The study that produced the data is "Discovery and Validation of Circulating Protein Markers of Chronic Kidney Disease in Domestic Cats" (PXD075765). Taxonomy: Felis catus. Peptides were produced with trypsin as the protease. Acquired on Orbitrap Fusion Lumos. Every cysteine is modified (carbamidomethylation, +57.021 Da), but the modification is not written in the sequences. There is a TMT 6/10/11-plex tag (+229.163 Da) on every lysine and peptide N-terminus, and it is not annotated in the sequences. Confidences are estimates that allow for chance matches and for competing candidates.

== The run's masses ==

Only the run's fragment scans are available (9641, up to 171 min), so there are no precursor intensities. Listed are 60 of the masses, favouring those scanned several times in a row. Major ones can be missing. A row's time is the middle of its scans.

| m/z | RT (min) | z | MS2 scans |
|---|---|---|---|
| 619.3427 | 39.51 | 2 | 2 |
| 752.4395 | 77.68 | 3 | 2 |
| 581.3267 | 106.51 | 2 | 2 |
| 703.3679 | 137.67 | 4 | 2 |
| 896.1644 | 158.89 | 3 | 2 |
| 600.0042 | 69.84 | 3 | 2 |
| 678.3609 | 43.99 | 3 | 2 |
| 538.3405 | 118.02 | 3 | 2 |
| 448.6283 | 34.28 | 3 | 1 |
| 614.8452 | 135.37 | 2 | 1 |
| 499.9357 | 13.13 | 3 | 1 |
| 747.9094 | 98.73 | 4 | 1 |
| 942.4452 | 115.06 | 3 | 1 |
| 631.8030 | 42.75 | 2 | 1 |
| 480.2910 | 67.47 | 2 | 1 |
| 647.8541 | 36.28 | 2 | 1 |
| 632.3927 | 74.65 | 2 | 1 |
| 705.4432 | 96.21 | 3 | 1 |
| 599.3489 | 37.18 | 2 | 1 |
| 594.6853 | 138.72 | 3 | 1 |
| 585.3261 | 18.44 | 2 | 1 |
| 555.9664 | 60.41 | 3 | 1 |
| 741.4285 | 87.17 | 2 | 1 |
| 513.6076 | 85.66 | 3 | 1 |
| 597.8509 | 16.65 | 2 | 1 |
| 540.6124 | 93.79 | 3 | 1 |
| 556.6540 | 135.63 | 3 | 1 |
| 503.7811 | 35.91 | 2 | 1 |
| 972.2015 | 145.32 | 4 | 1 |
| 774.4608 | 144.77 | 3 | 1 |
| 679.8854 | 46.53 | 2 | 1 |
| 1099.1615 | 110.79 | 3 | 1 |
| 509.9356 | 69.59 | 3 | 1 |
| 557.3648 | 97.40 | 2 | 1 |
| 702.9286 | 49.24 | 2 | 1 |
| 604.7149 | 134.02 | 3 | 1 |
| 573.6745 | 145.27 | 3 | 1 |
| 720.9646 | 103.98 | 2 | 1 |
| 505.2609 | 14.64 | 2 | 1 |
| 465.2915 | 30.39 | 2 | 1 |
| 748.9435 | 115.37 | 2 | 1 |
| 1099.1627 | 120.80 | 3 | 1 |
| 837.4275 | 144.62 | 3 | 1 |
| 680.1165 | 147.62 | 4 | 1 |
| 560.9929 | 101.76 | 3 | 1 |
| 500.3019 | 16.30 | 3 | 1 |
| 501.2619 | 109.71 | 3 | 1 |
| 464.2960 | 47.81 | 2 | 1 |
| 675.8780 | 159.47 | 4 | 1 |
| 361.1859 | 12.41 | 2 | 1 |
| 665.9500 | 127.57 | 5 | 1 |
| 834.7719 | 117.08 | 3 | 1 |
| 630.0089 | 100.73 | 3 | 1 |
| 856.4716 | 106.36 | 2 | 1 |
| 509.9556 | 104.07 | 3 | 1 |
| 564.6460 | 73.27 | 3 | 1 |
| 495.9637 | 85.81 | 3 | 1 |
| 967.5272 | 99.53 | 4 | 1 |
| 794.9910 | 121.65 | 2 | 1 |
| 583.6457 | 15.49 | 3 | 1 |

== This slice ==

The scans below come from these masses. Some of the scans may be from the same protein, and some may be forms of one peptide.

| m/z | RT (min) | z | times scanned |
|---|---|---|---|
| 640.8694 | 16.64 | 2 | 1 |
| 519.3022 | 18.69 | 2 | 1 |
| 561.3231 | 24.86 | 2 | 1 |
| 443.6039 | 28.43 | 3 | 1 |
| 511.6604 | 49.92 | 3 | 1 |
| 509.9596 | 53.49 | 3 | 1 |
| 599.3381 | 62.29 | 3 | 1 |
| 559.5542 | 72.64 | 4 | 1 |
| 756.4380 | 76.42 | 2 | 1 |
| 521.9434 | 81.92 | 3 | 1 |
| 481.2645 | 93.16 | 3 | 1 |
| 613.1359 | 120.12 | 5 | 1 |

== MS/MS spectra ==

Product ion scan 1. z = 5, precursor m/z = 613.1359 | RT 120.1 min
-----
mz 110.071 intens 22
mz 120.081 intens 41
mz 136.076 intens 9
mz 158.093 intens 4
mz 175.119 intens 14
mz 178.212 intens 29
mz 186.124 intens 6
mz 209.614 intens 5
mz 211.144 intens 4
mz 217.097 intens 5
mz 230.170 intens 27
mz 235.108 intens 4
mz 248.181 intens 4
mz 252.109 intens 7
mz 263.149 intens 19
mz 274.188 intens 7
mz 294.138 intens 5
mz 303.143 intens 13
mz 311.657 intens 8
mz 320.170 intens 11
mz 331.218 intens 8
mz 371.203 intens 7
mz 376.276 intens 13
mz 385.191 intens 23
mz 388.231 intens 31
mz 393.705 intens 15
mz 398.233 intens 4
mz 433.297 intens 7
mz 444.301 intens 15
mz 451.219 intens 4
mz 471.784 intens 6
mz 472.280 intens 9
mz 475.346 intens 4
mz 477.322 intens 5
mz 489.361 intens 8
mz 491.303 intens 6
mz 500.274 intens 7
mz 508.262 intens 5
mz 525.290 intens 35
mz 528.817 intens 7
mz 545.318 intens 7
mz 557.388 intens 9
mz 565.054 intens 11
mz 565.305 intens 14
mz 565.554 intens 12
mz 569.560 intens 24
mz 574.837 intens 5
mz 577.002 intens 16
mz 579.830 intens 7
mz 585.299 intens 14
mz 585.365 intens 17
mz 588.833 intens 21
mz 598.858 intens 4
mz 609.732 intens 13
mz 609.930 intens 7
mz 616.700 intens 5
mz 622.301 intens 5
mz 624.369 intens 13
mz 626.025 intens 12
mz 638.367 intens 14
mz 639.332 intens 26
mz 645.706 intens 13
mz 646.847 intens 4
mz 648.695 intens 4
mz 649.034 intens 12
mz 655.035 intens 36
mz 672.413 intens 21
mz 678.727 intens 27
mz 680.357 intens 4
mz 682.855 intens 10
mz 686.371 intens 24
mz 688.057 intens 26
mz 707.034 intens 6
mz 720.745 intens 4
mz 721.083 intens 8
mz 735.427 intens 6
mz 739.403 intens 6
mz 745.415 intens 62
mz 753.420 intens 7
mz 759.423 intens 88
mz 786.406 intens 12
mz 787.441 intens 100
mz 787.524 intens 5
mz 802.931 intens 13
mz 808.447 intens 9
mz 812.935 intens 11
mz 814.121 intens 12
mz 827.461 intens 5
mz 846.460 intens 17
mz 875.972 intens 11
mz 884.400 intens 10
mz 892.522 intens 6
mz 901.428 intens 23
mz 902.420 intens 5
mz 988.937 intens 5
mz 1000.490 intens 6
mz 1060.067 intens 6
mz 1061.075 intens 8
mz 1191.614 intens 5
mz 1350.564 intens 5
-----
Best candidate: TILDDLRAEDKFSVVDFNHNVR
Confidence: 99%
From: Inter-alpha-trypsin inhibitor heavy chain 2 (ITIH2, A0ABI7Y5K4)
Annotated peaks: b5 at 787.441 | b16+++ at 759.423 | immonium F at 120.081 | b13+++ at 655.035 | y4 at 525.290 | y3 at 388.231 | intact tag at 230.170 | y5 at 639.332 | b14+++ at 688.057 | b10++ at 686.371 | y7 at 901.428 | y6-NH3++ at 385.191 | immonium H at 110.071 | b4 at 672.413 | y4++ at 263.149 | b18+++ at 846.460 | b11+++ at 577.002 | y6++ at 393.705 | b2 at 444.301 | y1 at 175.119 | precursor-NH3^5 at 609.732 | y6 at 786.406 | b12+++ at 626.025 | y5++ at 320.170 | y7-NH3 at 884.400 | b3 at 557.388 | b17+++ at 808.447 | b15+++ at 721.083 | b1 at 331.218 | y5-NH3++ at 311.657 | y2 at 274.188 | y3-NH3 at 371.203 | b7++ at 528.817 | int(NH) at 252.109 | precursor-NH3^5 13C at 609.930 | y8 at 1000.490 | y5-NH3 at 622.301 | y4-NH3 at 508.262 | int(FS-H2O) at 217.097 | int(FS) at 235.108 | y7++ at 451.219 | y1-NH3 at 158.093

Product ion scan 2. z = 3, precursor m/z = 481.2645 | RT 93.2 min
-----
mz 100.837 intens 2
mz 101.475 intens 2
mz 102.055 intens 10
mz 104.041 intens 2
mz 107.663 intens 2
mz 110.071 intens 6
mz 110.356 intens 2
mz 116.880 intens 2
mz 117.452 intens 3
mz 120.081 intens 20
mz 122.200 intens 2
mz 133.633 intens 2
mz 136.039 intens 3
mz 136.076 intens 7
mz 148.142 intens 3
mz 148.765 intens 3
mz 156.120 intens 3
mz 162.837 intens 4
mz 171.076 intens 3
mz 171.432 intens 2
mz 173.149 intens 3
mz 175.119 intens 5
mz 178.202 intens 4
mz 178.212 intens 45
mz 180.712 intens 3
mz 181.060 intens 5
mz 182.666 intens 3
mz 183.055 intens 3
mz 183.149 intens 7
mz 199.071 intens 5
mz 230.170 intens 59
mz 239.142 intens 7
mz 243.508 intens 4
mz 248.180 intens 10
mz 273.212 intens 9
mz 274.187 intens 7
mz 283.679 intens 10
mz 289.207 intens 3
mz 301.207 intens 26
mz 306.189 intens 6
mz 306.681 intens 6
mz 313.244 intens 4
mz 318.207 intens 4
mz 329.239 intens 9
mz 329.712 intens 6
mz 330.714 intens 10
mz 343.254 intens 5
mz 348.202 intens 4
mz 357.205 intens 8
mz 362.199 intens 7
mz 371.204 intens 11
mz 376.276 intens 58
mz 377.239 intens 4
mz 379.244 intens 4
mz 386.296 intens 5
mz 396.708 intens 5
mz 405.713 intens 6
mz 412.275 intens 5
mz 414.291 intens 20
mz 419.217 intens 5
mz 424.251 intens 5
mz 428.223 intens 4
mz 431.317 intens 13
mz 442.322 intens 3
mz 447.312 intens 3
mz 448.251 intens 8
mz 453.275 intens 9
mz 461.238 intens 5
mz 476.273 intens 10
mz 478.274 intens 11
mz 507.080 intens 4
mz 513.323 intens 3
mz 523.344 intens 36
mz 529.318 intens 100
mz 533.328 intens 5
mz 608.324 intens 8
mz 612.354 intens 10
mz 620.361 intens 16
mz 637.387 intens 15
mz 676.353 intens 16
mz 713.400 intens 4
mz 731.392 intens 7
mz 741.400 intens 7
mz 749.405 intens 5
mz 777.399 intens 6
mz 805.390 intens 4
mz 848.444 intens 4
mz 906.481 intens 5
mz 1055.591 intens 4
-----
Best candidate: ALDM(+15.99)ENFK
Confidence: 99%
From: Inter-alpha-trypsin inhibitor heavy chain 2 (ITIH2, A0ABI7Y5K4)
Annotated peaks: b3 at 529.318 | intact tag at 230.170 | y1 at 376.276 | y2 at 523.344 | b1 at 301.207 | immonium F at 120.081 | b2 at 414.291 | b4 at 676.353 | y3-NH3 at 620.361 | y3 at 637.387 | b4-CH4SO at 612.354 | immonium E at 102.055 | a1 at 273.212 | b5-CH4SO at 741.400 | a5 at 777.399 | a2 at 386.296 | y4-NH3 at 749.405 | b5 at 805.390

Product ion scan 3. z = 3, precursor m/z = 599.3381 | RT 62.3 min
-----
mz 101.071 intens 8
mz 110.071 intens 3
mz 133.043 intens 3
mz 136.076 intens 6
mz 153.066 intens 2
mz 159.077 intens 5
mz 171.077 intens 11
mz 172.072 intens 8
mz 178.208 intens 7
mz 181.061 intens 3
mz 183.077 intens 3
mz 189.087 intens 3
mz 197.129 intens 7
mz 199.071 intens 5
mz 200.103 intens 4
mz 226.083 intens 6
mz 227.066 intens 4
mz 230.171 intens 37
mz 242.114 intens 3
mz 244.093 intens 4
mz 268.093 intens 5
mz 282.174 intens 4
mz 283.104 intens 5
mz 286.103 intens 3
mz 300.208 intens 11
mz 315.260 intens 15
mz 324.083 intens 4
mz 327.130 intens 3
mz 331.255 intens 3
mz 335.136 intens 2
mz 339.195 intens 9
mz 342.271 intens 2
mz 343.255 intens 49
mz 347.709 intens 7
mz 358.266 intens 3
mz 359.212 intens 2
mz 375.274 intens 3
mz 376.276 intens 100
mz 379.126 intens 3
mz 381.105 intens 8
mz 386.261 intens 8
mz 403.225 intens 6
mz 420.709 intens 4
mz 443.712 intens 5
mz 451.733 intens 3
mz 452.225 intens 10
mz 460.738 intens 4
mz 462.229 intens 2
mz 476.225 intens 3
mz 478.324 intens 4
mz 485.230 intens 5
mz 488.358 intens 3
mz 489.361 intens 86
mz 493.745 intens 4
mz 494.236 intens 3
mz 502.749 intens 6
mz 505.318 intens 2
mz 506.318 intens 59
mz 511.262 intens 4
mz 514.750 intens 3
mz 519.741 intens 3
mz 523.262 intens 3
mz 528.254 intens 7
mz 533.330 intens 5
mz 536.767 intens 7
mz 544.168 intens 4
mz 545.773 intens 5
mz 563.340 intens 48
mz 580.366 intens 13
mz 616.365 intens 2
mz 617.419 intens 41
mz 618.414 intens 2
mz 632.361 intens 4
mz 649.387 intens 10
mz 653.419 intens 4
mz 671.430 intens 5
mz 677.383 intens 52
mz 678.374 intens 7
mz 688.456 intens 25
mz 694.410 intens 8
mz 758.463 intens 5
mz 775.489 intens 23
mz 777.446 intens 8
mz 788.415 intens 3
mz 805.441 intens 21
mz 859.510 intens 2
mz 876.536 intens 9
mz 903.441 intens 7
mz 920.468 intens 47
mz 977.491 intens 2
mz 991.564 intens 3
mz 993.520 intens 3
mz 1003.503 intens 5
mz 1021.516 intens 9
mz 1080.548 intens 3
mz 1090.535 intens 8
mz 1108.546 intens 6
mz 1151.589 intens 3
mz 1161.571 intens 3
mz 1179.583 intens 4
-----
Best candidate: IYGNQDTSAQLK
Confidence: 99%
From: Inter-alpha-trypsin inhibitor heavy chain 2 (ITIH2, A0ABI7Y5K4)
Annotated peaks: y1 at 376.276 | y2 at 489.361 | b2 at 506.318 | b4 at 677.383 | b1 at 343.255 | b3 at 563.340 | b6 at 920.468 | y3 at 617.419 | intact tag at 230.171 | y4 at 688.456 | y5 at 775.489 | b5 at 805.441 | a1 at 315.260 | int(TS-H2O) at 171.077 | a4 at 649.387 | b7 at 1021.516 | y6 at 876.536 | a5 at 777.446 | b8-H2O at 1090.535 | int(GN) at 172.072 | immonium Q at 101.071 | b6-NH3 at 903.441 | b8 at 1108.546 | immonium Y at 136.076 | y4-NH3 at 671.430 | y5-NH3 at 758.463 | b7-H2O at 1003.503 | int(SA) at 159.077 | b9 at 1179.583 | int(AQ) at 200.103 | a2 at 478.324 | int(QD) at 244.093 | y7 at 991.564 | a9 at 1151.589 | b9-H2O at 1161.571 | a7 at 993.520 | int(TS) at 189.087 | b5-NH3 at 788.415 | a8 at 1080.548 | y1-H2O at 358.266 | int(YGN) at 335.136 | y6-NH3 at 859.510

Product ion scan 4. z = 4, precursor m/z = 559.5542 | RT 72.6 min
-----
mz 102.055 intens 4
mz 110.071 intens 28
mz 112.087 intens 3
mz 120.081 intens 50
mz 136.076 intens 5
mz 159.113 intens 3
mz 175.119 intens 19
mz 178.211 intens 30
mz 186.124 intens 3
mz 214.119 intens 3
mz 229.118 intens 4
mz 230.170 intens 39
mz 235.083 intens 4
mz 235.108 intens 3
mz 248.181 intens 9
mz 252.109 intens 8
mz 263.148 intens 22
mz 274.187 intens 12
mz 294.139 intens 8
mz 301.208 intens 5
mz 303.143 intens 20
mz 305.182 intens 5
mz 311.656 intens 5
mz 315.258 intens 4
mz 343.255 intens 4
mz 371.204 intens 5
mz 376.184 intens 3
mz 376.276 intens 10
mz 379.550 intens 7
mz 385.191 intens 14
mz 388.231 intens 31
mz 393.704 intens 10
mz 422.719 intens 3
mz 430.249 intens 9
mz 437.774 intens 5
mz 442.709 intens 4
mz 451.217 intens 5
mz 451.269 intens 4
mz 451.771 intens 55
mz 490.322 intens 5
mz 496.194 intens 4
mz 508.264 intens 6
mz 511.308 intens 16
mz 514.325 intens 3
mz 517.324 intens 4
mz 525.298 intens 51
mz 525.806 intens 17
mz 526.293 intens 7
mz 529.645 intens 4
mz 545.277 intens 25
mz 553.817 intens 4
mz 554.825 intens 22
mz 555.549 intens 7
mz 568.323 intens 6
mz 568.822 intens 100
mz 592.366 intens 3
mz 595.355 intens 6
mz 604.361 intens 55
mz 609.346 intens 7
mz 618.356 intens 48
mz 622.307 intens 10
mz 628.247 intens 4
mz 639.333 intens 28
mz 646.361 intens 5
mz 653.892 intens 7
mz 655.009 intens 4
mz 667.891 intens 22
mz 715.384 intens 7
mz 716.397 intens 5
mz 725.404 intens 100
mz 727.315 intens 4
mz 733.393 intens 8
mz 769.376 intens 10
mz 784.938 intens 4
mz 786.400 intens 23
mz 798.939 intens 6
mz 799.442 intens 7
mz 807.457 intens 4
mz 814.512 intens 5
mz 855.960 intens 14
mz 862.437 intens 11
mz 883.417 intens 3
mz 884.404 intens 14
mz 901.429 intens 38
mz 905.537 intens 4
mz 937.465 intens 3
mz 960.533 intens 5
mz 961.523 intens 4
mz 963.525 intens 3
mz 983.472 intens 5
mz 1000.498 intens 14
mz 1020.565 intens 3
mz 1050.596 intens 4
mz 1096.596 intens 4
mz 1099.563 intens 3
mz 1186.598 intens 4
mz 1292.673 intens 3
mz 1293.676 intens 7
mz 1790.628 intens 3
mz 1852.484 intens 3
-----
Relative to scan 1, the neutral mass is about 826.46 Da lighter. Recurring here: that scan's y3, y4++, y5, y6, y6++, y7, y7++ and y8.
Best candidate: AEDKFSVVDFNHNVR
Confidence: 99%
From: Inter-alpha-trypsin inhibitor heavy chain 2 (ITIH2, A0ABI7Y5K4)
Annotated peaks: b6++ at 568.822 | b9++ at 725.404 | b4++ at 451.771 | immonium F at 120.081 | b7++ at 618.356 | intact tag at 230.170 | y7 at 901.429 | y3 at 388.231 | immonium H at 110.071 | y5 at 639.333 | b3 at 545.277 | y6 at 786.400 | y4++ at 263.148 | b8++ at 667.891 | y1 at 175.119 | y7-NH3 at 884.404 | b11++ at 855.960 | y8 at 1000.498 | y6-NH3++ at 385.191 | y2 at 274.187 | y6++ at 393.704 | y6-NH3 at 769.376 | y5-NH3 at 622.307 | b2 at 430.249 | int(NH) at 252.109 | b10++ 13C at 799.442 | b7-H2O++ at 609.346 | b10++ at 798.939 | y4-NH3 at 508.264 | y8-NH3 at 983.472 | b1 at 301.208 | y5-NH3++ at 311.656 | b9-H2O++ at 716.397 | y7++ at 451.217 | y3-NH3 at 371.204 | y7-NH3++ at 442.709 | y10 at 1186.598 | immonium E at 102.055 | int(FS) at 235.108 | y7-H2O at 883.417 | int(NV) at 214.119 | immonium R-NH3 at 112.087 | int(KFS) at 592.366 | y9 at 1099.563 | int(NV-CO) at 186.124

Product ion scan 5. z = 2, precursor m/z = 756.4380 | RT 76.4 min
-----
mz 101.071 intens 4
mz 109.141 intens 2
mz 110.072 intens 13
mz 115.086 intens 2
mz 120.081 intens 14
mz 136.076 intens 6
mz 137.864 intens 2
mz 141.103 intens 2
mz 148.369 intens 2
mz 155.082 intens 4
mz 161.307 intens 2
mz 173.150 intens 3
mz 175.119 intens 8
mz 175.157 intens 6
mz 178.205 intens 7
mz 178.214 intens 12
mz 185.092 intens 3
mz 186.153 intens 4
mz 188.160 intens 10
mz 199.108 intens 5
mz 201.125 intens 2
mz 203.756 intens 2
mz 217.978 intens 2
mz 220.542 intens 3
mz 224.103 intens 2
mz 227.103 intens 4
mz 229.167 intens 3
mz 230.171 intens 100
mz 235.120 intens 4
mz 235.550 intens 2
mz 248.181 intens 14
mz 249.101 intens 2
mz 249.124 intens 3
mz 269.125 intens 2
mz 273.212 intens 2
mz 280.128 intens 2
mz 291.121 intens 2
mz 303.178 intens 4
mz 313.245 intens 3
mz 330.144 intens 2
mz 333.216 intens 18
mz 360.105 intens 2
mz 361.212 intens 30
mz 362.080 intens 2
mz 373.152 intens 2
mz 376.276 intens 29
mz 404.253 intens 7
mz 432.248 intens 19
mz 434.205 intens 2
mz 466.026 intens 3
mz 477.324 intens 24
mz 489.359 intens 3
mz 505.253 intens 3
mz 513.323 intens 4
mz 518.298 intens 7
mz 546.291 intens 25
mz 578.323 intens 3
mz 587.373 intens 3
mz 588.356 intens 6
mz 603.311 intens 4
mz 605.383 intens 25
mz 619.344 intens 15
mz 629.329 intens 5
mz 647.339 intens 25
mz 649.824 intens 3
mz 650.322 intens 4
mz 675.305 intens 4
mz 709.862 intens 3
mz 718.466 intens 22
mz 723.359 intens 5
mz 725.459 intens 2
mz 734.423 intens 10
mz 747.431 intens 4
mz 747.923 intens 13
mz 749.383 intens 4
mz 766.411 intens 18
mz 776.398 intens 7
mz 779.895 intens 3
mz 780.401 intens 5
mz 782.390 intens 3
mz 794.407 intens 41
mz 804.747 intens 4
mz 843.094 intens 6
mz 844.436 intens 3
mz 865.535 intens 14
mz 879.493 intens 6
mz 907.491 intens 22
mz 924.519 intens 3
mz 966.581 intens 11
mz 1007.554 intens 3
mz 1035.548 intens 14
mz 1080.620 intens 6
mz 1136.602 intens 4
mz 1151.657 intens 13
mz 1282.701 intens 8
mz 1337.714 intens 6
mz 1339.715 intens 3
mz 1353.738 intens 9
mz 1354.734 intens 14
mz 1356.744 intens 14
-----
Best candidate: MANTFIQTK
Confidence: 99%
From: Inter-alpha-trypsin inhibitor heavy chain 2 (ITIH2, A0ABI7Y5K4)
Annotated peaks: intact tag at 230.171 | b5 at 794.407 | b1 at 361.212 | y1 at 376.276 | b4 at 647.339 | b3 at 546.291 | y3 at 605.383 | y2 at 477.324 | b6 at 907.491 | y4 at 718.466 | b2 at 432.248 | a5 at 766.411 | a1 at 333.216 | a4 at 619.344 | b7 at 1035.548 | immonium F at 120.081 | y5 at 865.535 | precursor-NH3++ at 747.923 | y8 at 1151.657 | y6 at 966.581 | a2 at 404.253 | b5-H2O at 776.398 | a3 at 518.298 | y3-NH3 at 588.356 | y7 at 1080.620 | a6 at 879.493 | b4-H2O at 629.329 | precursor-H2O++ at 747.431 | immonium Q at 101.071 | b8 at 1136.602 | y3-H2O at 587.373 | int(TF) at 249.124 | a7 at 1007.554 | int(ANTF) at 434.205

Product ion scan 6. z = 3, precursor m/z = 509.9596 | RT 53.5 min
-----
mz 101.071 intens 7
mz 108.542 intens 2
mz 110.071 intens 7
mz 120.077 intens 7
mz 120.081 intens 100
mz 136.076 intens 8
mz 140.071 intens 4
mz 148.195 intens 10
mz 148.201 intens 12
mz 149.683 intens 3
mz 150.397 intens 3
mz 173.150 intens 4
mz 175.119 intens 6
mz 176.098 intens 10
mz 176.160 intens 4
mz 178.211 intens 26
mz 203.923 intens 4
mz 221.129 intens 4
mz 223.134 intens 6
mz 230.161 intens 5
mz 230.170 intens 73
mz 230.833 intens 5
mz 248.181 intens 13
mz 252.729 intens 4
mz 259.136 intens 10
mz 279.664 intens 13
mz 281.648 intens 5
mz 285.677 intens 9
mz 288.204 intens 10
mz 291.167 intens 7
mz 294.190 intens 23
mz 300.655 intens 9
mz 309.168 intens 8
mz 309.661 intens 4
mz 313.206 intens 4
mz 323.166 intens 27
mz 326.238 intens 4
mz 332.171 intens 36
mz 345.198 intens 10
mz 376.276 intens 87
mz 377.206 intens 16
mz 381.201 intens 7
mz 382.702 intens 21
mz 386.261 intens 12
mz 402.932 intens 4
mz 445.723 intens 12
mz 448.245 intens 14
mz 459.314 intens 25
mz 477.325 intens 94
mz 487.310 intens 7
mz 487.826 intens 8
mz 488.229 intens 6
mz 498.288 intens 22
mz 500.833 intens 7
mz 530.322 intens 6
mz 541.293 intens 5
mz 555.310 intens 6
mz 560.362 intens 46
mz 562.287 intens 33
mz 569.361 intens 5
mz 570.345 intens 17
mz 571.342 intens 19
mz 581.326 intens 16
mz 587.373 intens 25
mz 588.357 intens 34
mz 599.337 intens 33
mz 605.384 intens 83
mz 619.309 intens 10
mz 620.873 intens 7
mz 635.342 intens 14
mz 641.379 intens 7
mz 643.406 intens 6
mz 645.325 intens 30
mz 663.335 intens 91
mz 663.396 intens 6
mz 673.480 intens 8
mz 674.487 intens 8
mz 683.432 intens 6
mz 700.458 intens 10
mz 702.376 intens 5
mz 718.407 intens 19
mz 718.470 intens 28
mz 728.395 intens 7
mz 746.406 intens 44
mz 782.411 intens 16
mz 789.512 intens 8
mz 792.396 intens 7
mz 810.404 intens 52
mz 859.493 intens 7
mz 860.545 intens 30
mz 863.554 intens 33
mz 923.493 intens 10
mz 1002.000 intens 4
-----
Against scan 5, this peptide measures about 16.00 Da heavier. Shared peaks include scan 5's y1, y2, y3 and y4. Moved by the same mass: scan 5's b1 to 377.206, b2 to 448.245, b3 to 562.287, b4 to 663.335, b5 to 810.404.
Best candidate: M(+15.99)ANTFIQTK
Confidence: 99%
From: Inter-alpha-trypsin inhibitor heavy chain 2 (ITIH2, A0ABI7Y5K4)
Annotated peaks: immonium F at 120.081 | y2 at 477.325 | b4 at 663.335 | y1 at 376.276 | y3 at 605.384 | intact tag at 230.170 | b5 at 810.404 | b5-CH4SO at 746.406 | y3-NH3 at 588.357 | b3 at 562.287 | b4-CH4SO at 599.337 | b4-H2O at 645.325 | y4 at 718.470 | y3-H2O at 587.373 | y2-H2O at 459.314 | y3-H2O++ at 294.190 | b3-CH4SO at 498.288 | b1 at 377.206 | a5 at 782.411 | a4 at 635.342 | b2 at 448.245 | b6 at 923.493 | y4-H2O at 700.458 | b5-H2O at 792.396 | b6-CH4SO at 859.493 | immonium Q at 101.071 | y2-H2O++ at 230.161

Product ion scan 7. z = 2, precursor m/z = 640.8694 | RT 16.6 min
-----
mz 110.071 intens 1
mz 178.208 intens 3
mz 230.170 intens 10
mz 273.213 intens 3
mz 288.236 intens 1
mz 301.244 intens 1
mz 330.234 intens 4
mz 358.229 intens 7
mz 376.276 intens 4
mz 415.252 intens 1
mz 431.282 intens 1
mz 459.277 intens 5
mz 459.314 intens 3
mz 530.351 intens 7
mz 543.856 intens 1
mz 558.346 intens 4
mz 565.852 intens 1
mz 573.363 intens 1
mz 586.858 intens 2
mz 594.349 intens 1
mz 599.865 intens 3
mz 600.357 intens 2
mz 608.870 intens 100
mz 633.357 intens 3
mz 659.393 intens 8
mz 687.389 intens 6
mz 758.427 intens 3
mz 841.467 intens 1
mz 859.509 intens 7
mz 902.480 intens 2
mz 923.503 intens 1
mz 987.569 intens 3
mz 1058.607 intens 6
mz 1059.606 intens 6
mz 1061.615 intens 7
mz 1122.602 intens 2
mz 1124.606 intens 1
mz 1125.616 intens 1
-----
Best candidate: QTVEAM(+15.99)K
Confidence: 99%
From: Inter-alpha-trypsin inhibitor heavy chain 2 (ITIH2, A0ABI7Y5K4)
Annotated peaks: precursor-CH4SO++ at 608.870 | intact tag at 230.170 | a4 at 659.393 | y6-CH4SO at 859.509 | a3 at 530.351 | b1 at 358.229 | b4 at 687.389 | b2 at 459.277 | b3 at 558.346 | y1 at 376.276 | a1 at 330.234 | b5 at 758.427 | y2-CH4SO at 459.314 | a2 at 431.282 | b6-CH4SO at 841.467 | y6 at 923.503 | y3 at 594.349

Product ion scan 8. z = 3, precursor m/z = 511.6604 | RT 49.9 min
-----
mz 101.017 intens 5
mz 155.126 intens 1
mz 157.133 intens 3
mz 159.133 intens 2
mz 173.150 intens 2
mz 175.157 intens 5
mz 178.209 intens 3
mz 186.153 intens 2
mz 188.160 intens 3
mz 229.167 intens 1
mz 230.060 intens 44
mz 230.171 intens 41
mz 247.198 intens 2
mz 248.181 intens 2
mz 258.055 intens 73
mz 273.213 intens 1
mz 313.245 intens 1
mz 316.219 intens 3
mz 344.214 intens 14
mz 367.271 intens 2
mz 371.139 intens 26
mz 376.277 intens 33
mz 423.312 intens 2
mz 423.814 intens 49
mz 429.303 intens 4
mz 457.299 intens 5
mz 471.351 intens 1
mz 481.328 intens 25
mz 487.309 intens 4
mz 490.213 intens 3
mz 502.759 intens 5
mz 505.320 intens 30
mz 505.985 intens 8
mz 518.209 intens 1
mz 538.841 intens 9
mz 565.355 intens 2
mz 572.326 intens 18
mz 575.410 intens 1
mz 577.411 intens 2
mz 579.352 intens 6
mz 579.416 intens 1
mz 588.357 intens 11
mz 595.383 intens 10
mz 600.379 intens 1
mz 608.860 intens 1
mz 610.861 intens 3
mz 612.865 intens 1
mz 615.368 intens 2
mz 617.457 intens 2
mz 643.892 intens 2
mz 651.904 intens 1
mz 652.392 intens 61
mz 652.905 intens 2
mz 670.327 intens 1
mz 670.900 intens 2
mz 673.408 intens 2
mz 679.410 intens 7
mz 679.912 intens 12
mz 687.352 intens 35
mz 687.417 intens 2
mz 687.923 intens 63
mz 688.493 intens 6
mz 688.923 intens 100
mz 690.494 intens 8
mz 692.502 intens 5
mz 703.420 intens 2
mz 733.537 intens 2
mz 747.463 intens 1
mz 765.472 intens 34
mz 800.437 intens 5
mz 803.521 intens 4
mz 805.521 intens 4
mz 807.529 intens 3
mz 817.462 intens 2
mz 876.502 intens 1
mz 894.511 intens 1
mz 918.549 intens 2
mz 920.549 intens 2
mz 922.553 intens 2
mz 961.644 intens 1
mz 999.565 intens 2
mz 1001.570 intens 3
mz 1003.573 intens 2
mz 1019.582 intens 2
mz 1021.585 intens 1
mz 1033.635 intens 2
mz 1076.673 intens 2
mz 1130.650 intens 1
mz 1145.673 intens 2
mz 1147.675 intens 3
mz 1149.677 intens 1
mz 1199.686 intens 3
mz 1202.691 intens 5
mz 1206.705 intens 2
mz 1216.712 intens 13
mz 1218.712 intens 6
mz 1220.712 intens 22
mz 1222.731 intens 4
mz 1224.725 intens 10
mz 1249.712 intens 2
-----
Best candidate: INDDLKK
Confidence: 60%
Also possible: NIDDLKK (35%)
The peaks leave doubt about the order of one residue pair.
From: NADH dehydrogenase [ubiquinone] iron-sulfur protein 4, mitochondrial (NDUFS4, A0ABI7XQT1), if the peptide is right
Annotated peaks, taking the likeliest candidate: y3++ at 423.814 | intact tag at 230.171 | b4 at 687.352 | y1 at 376.277 | y4++ at 481.328 | b3 at 572.326 | y5++ at 538.841 | precursor-NH3+++ at 505.985 | b6++ at 579.352 | b2 at 457.299 | b5 at 800.437 | a2 at 429.303 | y2++ at 367.271 | y2 at 733.537 | y5 at 1076.673 | y4 at 961.644 | b4-NH3 at 670.327

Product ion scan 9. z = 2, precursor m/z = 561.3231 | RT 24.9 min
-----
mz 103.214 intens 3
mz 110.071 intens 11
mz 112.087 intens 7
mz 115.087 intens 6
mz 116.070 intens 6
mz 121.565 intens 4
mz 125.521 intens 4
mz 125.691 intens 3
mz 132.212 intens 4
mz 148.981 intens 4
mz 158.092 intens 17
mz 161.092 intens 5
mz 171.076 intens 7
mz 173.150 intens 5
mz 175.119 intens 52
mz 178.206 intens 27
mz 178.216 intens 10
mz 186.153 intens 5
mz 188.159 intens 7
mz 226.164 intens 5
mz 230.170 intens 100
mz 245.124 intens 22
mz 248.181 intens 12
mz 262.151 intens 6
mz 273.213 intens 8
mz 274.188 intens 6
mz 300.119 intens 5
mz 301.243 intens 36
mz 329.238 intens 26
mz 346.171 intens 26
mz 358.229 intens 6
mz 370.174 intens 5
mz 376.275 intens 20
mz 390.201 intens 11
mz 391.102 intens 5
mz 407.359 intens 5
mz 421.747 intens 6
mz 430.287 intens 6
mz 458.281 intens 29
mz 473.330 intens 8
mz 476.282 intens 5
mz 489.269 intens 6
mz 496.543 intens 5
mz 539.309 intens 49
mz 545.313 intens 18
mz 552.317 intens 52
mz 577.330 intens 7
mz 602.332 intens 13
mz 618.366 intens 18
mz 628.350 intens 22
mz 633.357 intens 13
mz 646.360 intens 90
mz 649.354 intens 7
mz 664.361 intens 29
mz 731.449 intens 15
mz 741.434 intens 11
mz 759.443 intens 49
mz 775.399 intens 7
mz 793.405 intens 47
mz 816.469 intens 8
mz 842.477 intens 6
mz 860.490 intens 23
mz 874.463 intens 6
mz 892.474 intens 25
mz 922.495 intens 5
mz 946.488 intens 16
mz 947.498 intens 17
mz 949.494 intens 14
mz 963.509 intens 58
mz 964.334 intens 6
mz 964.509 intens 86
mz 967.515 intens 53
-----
Best candidate: VQ(+0.98)STITSR
Confidence: 99%
From: Inter-alpha-trypsin inhibitor heavy chain 2 (ITIH2, A0ABI7Y5K4)
Annotated peaks: intact tag at 230.170 | b4 at 646.360 | precursor-H2O++ at 552.317 | y1 at 175.119 | b5 at 759.443 | y7 at 793.405 | a1 at 301.243 | b2 at 458.281 | y6 at 664.361 | b1 at 329.238 | y3-NH3 at 346.171 | b6 at 860.490 | y2-NH3 at 245.124 | b4-H2O at 628.350 | b3 at 545.313 | a4 at 618.366 | y1-NH3 at 158.092 | a5 at 731.449 | b5-H2O at 741.434 | immonium R-NH3 at 112.087 | y7-H2O at 775.399 | y5 at 577.330 | b6-H2O at 842.477 | y2 at 262.151 | a2 at 430.287 | y4 at 476.282

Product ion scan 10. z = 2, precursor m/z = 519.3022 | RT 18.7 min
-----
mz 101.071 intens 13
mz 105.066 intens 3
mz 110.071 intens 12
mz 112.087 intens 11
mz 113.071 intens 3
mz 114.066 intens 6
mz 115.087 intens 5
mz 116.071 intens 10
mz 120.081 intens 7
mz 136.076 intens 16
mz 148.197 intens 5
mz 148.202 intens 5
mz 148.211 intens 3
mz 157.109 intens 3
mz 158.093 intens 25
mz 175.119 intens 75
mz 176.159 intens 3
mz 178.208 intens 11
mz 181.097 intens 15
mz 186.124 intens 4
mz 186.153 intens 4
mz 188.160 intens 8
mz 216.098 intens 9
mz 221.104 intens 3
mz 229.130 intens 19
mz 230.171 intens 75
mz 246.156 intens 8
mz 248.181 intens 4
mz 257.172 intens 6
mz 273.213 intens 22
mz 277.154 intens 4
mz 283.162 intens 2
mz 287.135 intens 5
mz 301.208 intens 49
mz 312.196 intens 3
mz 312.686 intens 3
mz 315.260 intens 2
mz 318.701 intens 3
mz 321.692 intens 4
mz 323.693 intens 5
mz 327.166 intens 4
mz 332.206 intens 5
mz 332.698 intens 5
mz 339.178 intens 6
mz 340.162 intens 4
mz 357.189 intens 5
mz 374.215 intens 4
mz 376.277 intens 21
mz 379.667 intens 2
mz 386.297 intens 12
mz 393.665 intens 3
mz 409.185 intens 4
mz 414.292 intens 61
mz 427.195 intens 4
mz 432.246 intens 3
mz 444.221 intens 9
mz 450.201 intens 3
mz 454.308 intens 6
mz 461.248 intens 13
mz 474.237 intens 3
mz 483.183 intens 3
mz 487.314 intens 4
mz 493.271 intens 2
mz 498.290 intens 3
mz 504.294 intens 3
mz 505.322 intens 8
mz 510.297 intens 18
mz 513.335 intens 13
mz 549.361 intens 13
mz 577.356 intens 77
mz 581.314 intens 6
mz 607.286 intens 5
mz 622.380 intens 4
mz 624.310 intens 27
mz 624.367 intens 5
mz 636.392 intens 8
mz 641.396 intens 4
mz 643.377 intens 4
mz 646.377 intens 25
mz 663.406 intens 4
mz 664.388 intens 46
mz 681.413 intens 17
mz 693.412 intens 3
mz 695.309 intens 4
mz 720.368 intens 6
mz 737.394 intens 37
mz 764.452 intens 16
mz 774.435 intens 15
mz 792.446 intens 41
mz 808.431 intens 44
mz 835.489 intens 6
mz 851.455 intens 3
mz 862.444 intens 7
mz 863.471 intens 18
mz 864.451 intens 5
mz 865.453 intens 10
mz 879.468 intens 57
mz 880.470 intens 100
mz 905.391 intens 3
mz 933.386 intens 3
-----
Best candidate: ALYSQAR
Confidence: 99%
From: Inter-alpha-trypsin inhibitor heavy chain 2 (ITIH2, A0ABI7Y5K4)
Annotated peaks: b3 at 577.356 | y1 at 175.119 | intact tag at 230.171 | b2 at 414.292 | b1 at 301.208 | b4 at 664.388 | b5 at 792.446 | y6 at 737.394 | y5 at 624.310 | y1-NH3 at 158.093 | b4-H2O at 646.377 | a1 at 273.213 | y2-NH3 at 229.130 | precursor-H2O++ at 510.297 | immonium Y at 136.076 | a5 at 764.452 | b5-H2O at 774.435 | immonium Q at 101.071 | a3 at 549.361 | y4 at 461.248 | a2 at 386.297 | immonium R-NH3 at 112.087 | y4-NH3 at 444.221 | int(SQ) at 216.098 | y2 at 246.156 | a4 at 636.392 | y6-NH3 at 720.368 | y5-NH3 at 607.286 | int(SQA) at 287.135 | y3-NH3 at 357.189 | int(LY) at 277.154 | y3 at 374.215 | y1-H2O at 157.109 | int(YSQA) at 450.201

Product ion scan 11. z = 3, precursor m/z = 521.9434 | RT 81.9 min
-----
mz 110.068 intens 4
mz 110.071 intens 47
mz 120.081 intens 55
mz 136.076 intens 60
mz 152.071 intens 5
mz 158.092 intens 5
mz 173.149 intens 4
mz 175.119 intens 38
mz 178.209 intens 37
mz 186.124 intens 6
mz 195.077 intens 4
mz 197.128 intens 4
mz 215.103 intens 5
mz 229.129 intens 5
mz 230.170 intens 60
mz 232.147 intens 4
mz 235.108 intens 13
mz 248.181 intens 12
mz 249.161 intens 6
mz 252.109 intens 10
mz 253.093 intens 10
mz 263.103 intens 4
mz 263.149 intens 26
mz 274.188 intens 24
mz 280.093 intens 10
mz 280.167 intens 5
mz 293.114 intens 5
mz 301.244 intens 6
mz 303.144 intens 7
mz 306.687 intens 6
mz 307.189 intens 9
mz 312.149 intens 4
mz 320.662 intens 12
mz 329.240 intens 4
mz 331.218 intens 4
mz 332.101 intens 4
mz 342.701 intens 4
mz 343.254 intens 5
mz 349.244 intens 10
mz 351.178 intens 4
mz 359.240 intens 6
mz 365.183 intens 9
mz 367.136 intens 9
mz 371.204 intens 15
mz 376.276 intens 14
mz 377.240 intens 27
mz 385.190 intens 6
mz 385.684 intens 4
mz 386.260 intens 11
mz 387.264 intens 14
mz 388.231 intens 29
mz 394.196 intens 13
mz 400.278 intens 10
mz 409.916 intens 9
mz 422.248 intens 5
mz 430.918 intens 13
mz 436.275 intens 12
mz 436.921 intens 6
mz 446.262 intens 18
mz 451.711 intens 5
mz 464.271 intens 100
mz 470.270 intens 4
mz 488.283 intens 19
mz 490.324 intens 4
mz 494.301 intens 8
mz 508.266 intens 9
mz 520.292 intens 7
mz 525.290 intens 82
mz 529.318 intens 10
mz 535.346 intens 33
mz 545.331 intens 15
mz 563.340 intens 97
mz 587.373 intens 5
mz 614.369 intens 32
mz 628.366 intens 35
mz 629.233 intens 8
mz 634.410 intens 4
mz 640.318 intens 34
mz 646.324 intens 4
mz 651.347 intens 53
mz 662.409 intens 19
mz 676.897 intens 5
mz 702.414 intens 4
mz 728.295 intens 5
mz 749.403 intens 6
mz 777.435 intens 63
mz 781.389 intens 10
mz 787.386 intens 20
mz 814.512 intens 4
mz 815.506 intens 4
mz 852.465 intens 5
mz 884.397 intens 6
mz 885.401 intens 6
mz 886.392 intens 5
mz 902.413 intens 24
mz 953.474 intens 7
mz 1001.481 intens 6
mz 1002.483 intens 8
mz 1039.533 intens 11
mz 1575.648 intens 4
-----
Against scan 4, the neutral mass is about 671.38 Da lighter. The peaks in common include scan 4's y1, y2, y3 and y4++.
Best candidate: FSVVDFN(+0.98)HNVR
Confidence: 99%
From: Inter-alpha-trypsin inhibitor heavy chain 2 (ITIH2, A0ABI7Y5K4)
Annotated peaks: b2 at 464.271 | b3 at 563.340 | y4 at 525.290 | b5 at 777.435 | intact tag at 230.170 | immonium F at 120.081 | immonium H at 110.071 | y1 at 175.119 | y5 at 640.318 | a3 at 535.346 | y3 at 388.231 | b1 at 377.240 | y4++ at 263.149 | y2 at 274.188 | y7 at 902.413 | y6 at 787.386 | b4 at 662.409 | b2-H2O at 446.262 | b3-H2O at 545.331 | y3-NH3 at 371.204 | int(DF-CO) at 235.108 | y6++ at 394.196 | y5++ at 320.662 | a2 at 436.275 | b7 at 1039.533 | int(HN) at 252.109 | int(N(+0.98)H) at 253.093 | a1 at 349.244 | y4-NH3 at 508.266 | int(N(+0.98)HN) at 367.136 | y7-H2O 13C at 885.401 | y8 at 1001.481 | y7-H2O at 884.397 | y7++ at 451.711 | int(VD) at 215.103 | y1-NH3 at 158.092 | int(HNV) at 351.178 | int(DF) at 263.103 | a4 at 634.410 | y6-NH3++ at 385.684 | y5-NH3++ at 312.149

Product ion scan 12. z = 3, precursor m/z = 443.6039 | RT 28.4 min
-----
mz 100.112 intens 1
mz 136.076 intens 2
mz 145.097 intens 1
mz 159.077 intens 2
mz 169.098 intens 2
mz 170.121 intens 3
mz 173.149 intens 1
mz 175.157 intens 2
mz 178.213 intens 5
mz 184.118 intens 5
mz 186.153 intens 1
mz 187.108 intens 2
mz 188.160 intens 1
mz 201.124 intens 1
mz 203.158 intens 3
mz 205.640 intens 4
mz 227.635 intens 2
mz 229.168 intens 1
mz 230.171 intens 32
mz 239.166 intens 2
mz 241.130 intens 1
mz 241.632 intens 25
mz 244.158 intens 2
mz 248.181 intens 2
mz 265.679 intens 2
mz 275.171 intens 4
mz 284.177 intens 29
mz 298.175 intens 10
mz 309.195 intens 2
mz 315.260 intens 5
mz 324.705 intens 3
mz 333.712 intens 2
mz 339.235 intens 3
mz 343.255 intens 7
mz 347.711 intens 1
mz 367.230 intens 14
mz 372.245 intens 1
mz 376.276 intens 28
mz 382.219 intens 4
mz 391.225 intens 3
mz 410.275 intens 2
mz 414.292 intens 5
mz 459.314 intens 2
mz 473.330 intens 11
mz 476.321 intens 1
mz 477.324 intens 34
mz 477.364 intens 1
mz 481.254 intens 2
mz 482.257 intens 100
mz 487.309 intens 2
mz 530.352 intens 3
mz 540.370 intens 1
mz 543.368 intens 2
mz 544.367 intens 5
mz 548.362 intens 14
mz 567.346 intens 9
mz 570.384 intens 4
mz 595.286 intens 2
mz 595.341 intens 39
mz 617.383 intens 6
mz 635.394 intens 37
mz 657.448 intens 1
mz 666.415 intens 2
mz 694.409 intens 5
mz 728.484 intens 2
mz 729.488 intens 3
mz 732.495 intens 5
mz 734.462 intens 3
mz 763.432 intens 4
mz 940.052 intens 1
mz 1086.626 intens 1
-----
Best candidate: HDLVSATK
Confidence: 99%
From: Inter-alpha-trypsin inhibitor heavy chain 2 (ITIH2, A0ABI7Y5K4)
Annotated peaks: b2 at 482.257 | b3 at 595.341 | y4 at 635.394 | y2 at 477.324 | intact tag at 230.171 | y1 at 376.276 | b2++ at 241.632 | y3 at 548.362 | b1 at 367.230 | b3++ at 298.175 | a3 at 567.346 | y4-H2O at 617.383 | b4 at 694.409 | b1++ at 184.118 | b5-H2O++ at 382.219 | b5-H2O at 763.432 | a1 at 339.235 | y3-H2O at 530.352 | y5 at 734.462 | b5++ at 391.225 | y2++ at 239.166 | y4-H2O++ at 309.195 | int(VS) at 187.108 | int(VS-H2O) at 169.098 | y2-H2O at 459.314 | a4 at 666.415 | int(SA) at 159.077 | y3-H2O++ at 265.679 | b4++ at 347.711

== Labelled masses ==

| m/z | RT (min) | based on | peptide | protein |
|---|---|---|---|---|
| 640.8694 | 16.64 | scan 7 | QTVEAM(+15.99)K | ITIH2 |
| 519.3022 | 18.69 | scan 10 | ALYSQAR | ITIH2 |
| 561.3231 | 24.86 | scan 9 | VQ(+0.98)STITSR | ITIH2 |
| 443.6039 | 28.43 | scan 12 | HDLVSATK | ITIH2 |
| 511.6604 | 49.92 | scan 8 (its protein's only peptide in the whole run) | INDDLKK (uncertain) | NDUFS4, if the peptide is right (rests on one peptide) |
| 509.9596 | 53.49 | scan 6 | M(+15.99)ANTFIQTK | ITIH2 |
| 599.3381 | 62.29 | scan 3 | IYGNQDTSAQLK | ITIH2 |
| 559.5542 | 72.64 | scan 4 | AEDKFSVVDFNHNVR | ITIH2 |
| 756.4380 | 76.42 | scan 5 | MANTFIQTK | ITIH2 |
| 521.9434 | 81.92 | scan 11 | FSVVDFN(+0.98)HNVR | ITIH2 |
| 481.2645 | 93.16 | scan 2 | ALDM(+15.99)ENFK | ITIH2 |
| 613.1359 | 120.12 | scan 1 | TILDDLRAEDKFSVVDFNHNVR | ITIH2 |

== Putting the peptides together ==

- Scans 1, 2, 3, 4, 5, 6, 7, 9, 10, 11 and 12: 10 peptides of Inter-alpha-trypsin inhibitor heavy chain 2 (ITIH2, A0ABI7Y5K4). These scans cover residues 77-93, 140-146, 159-166, 328-356, 360-367 and 476-487 of its 946 residues.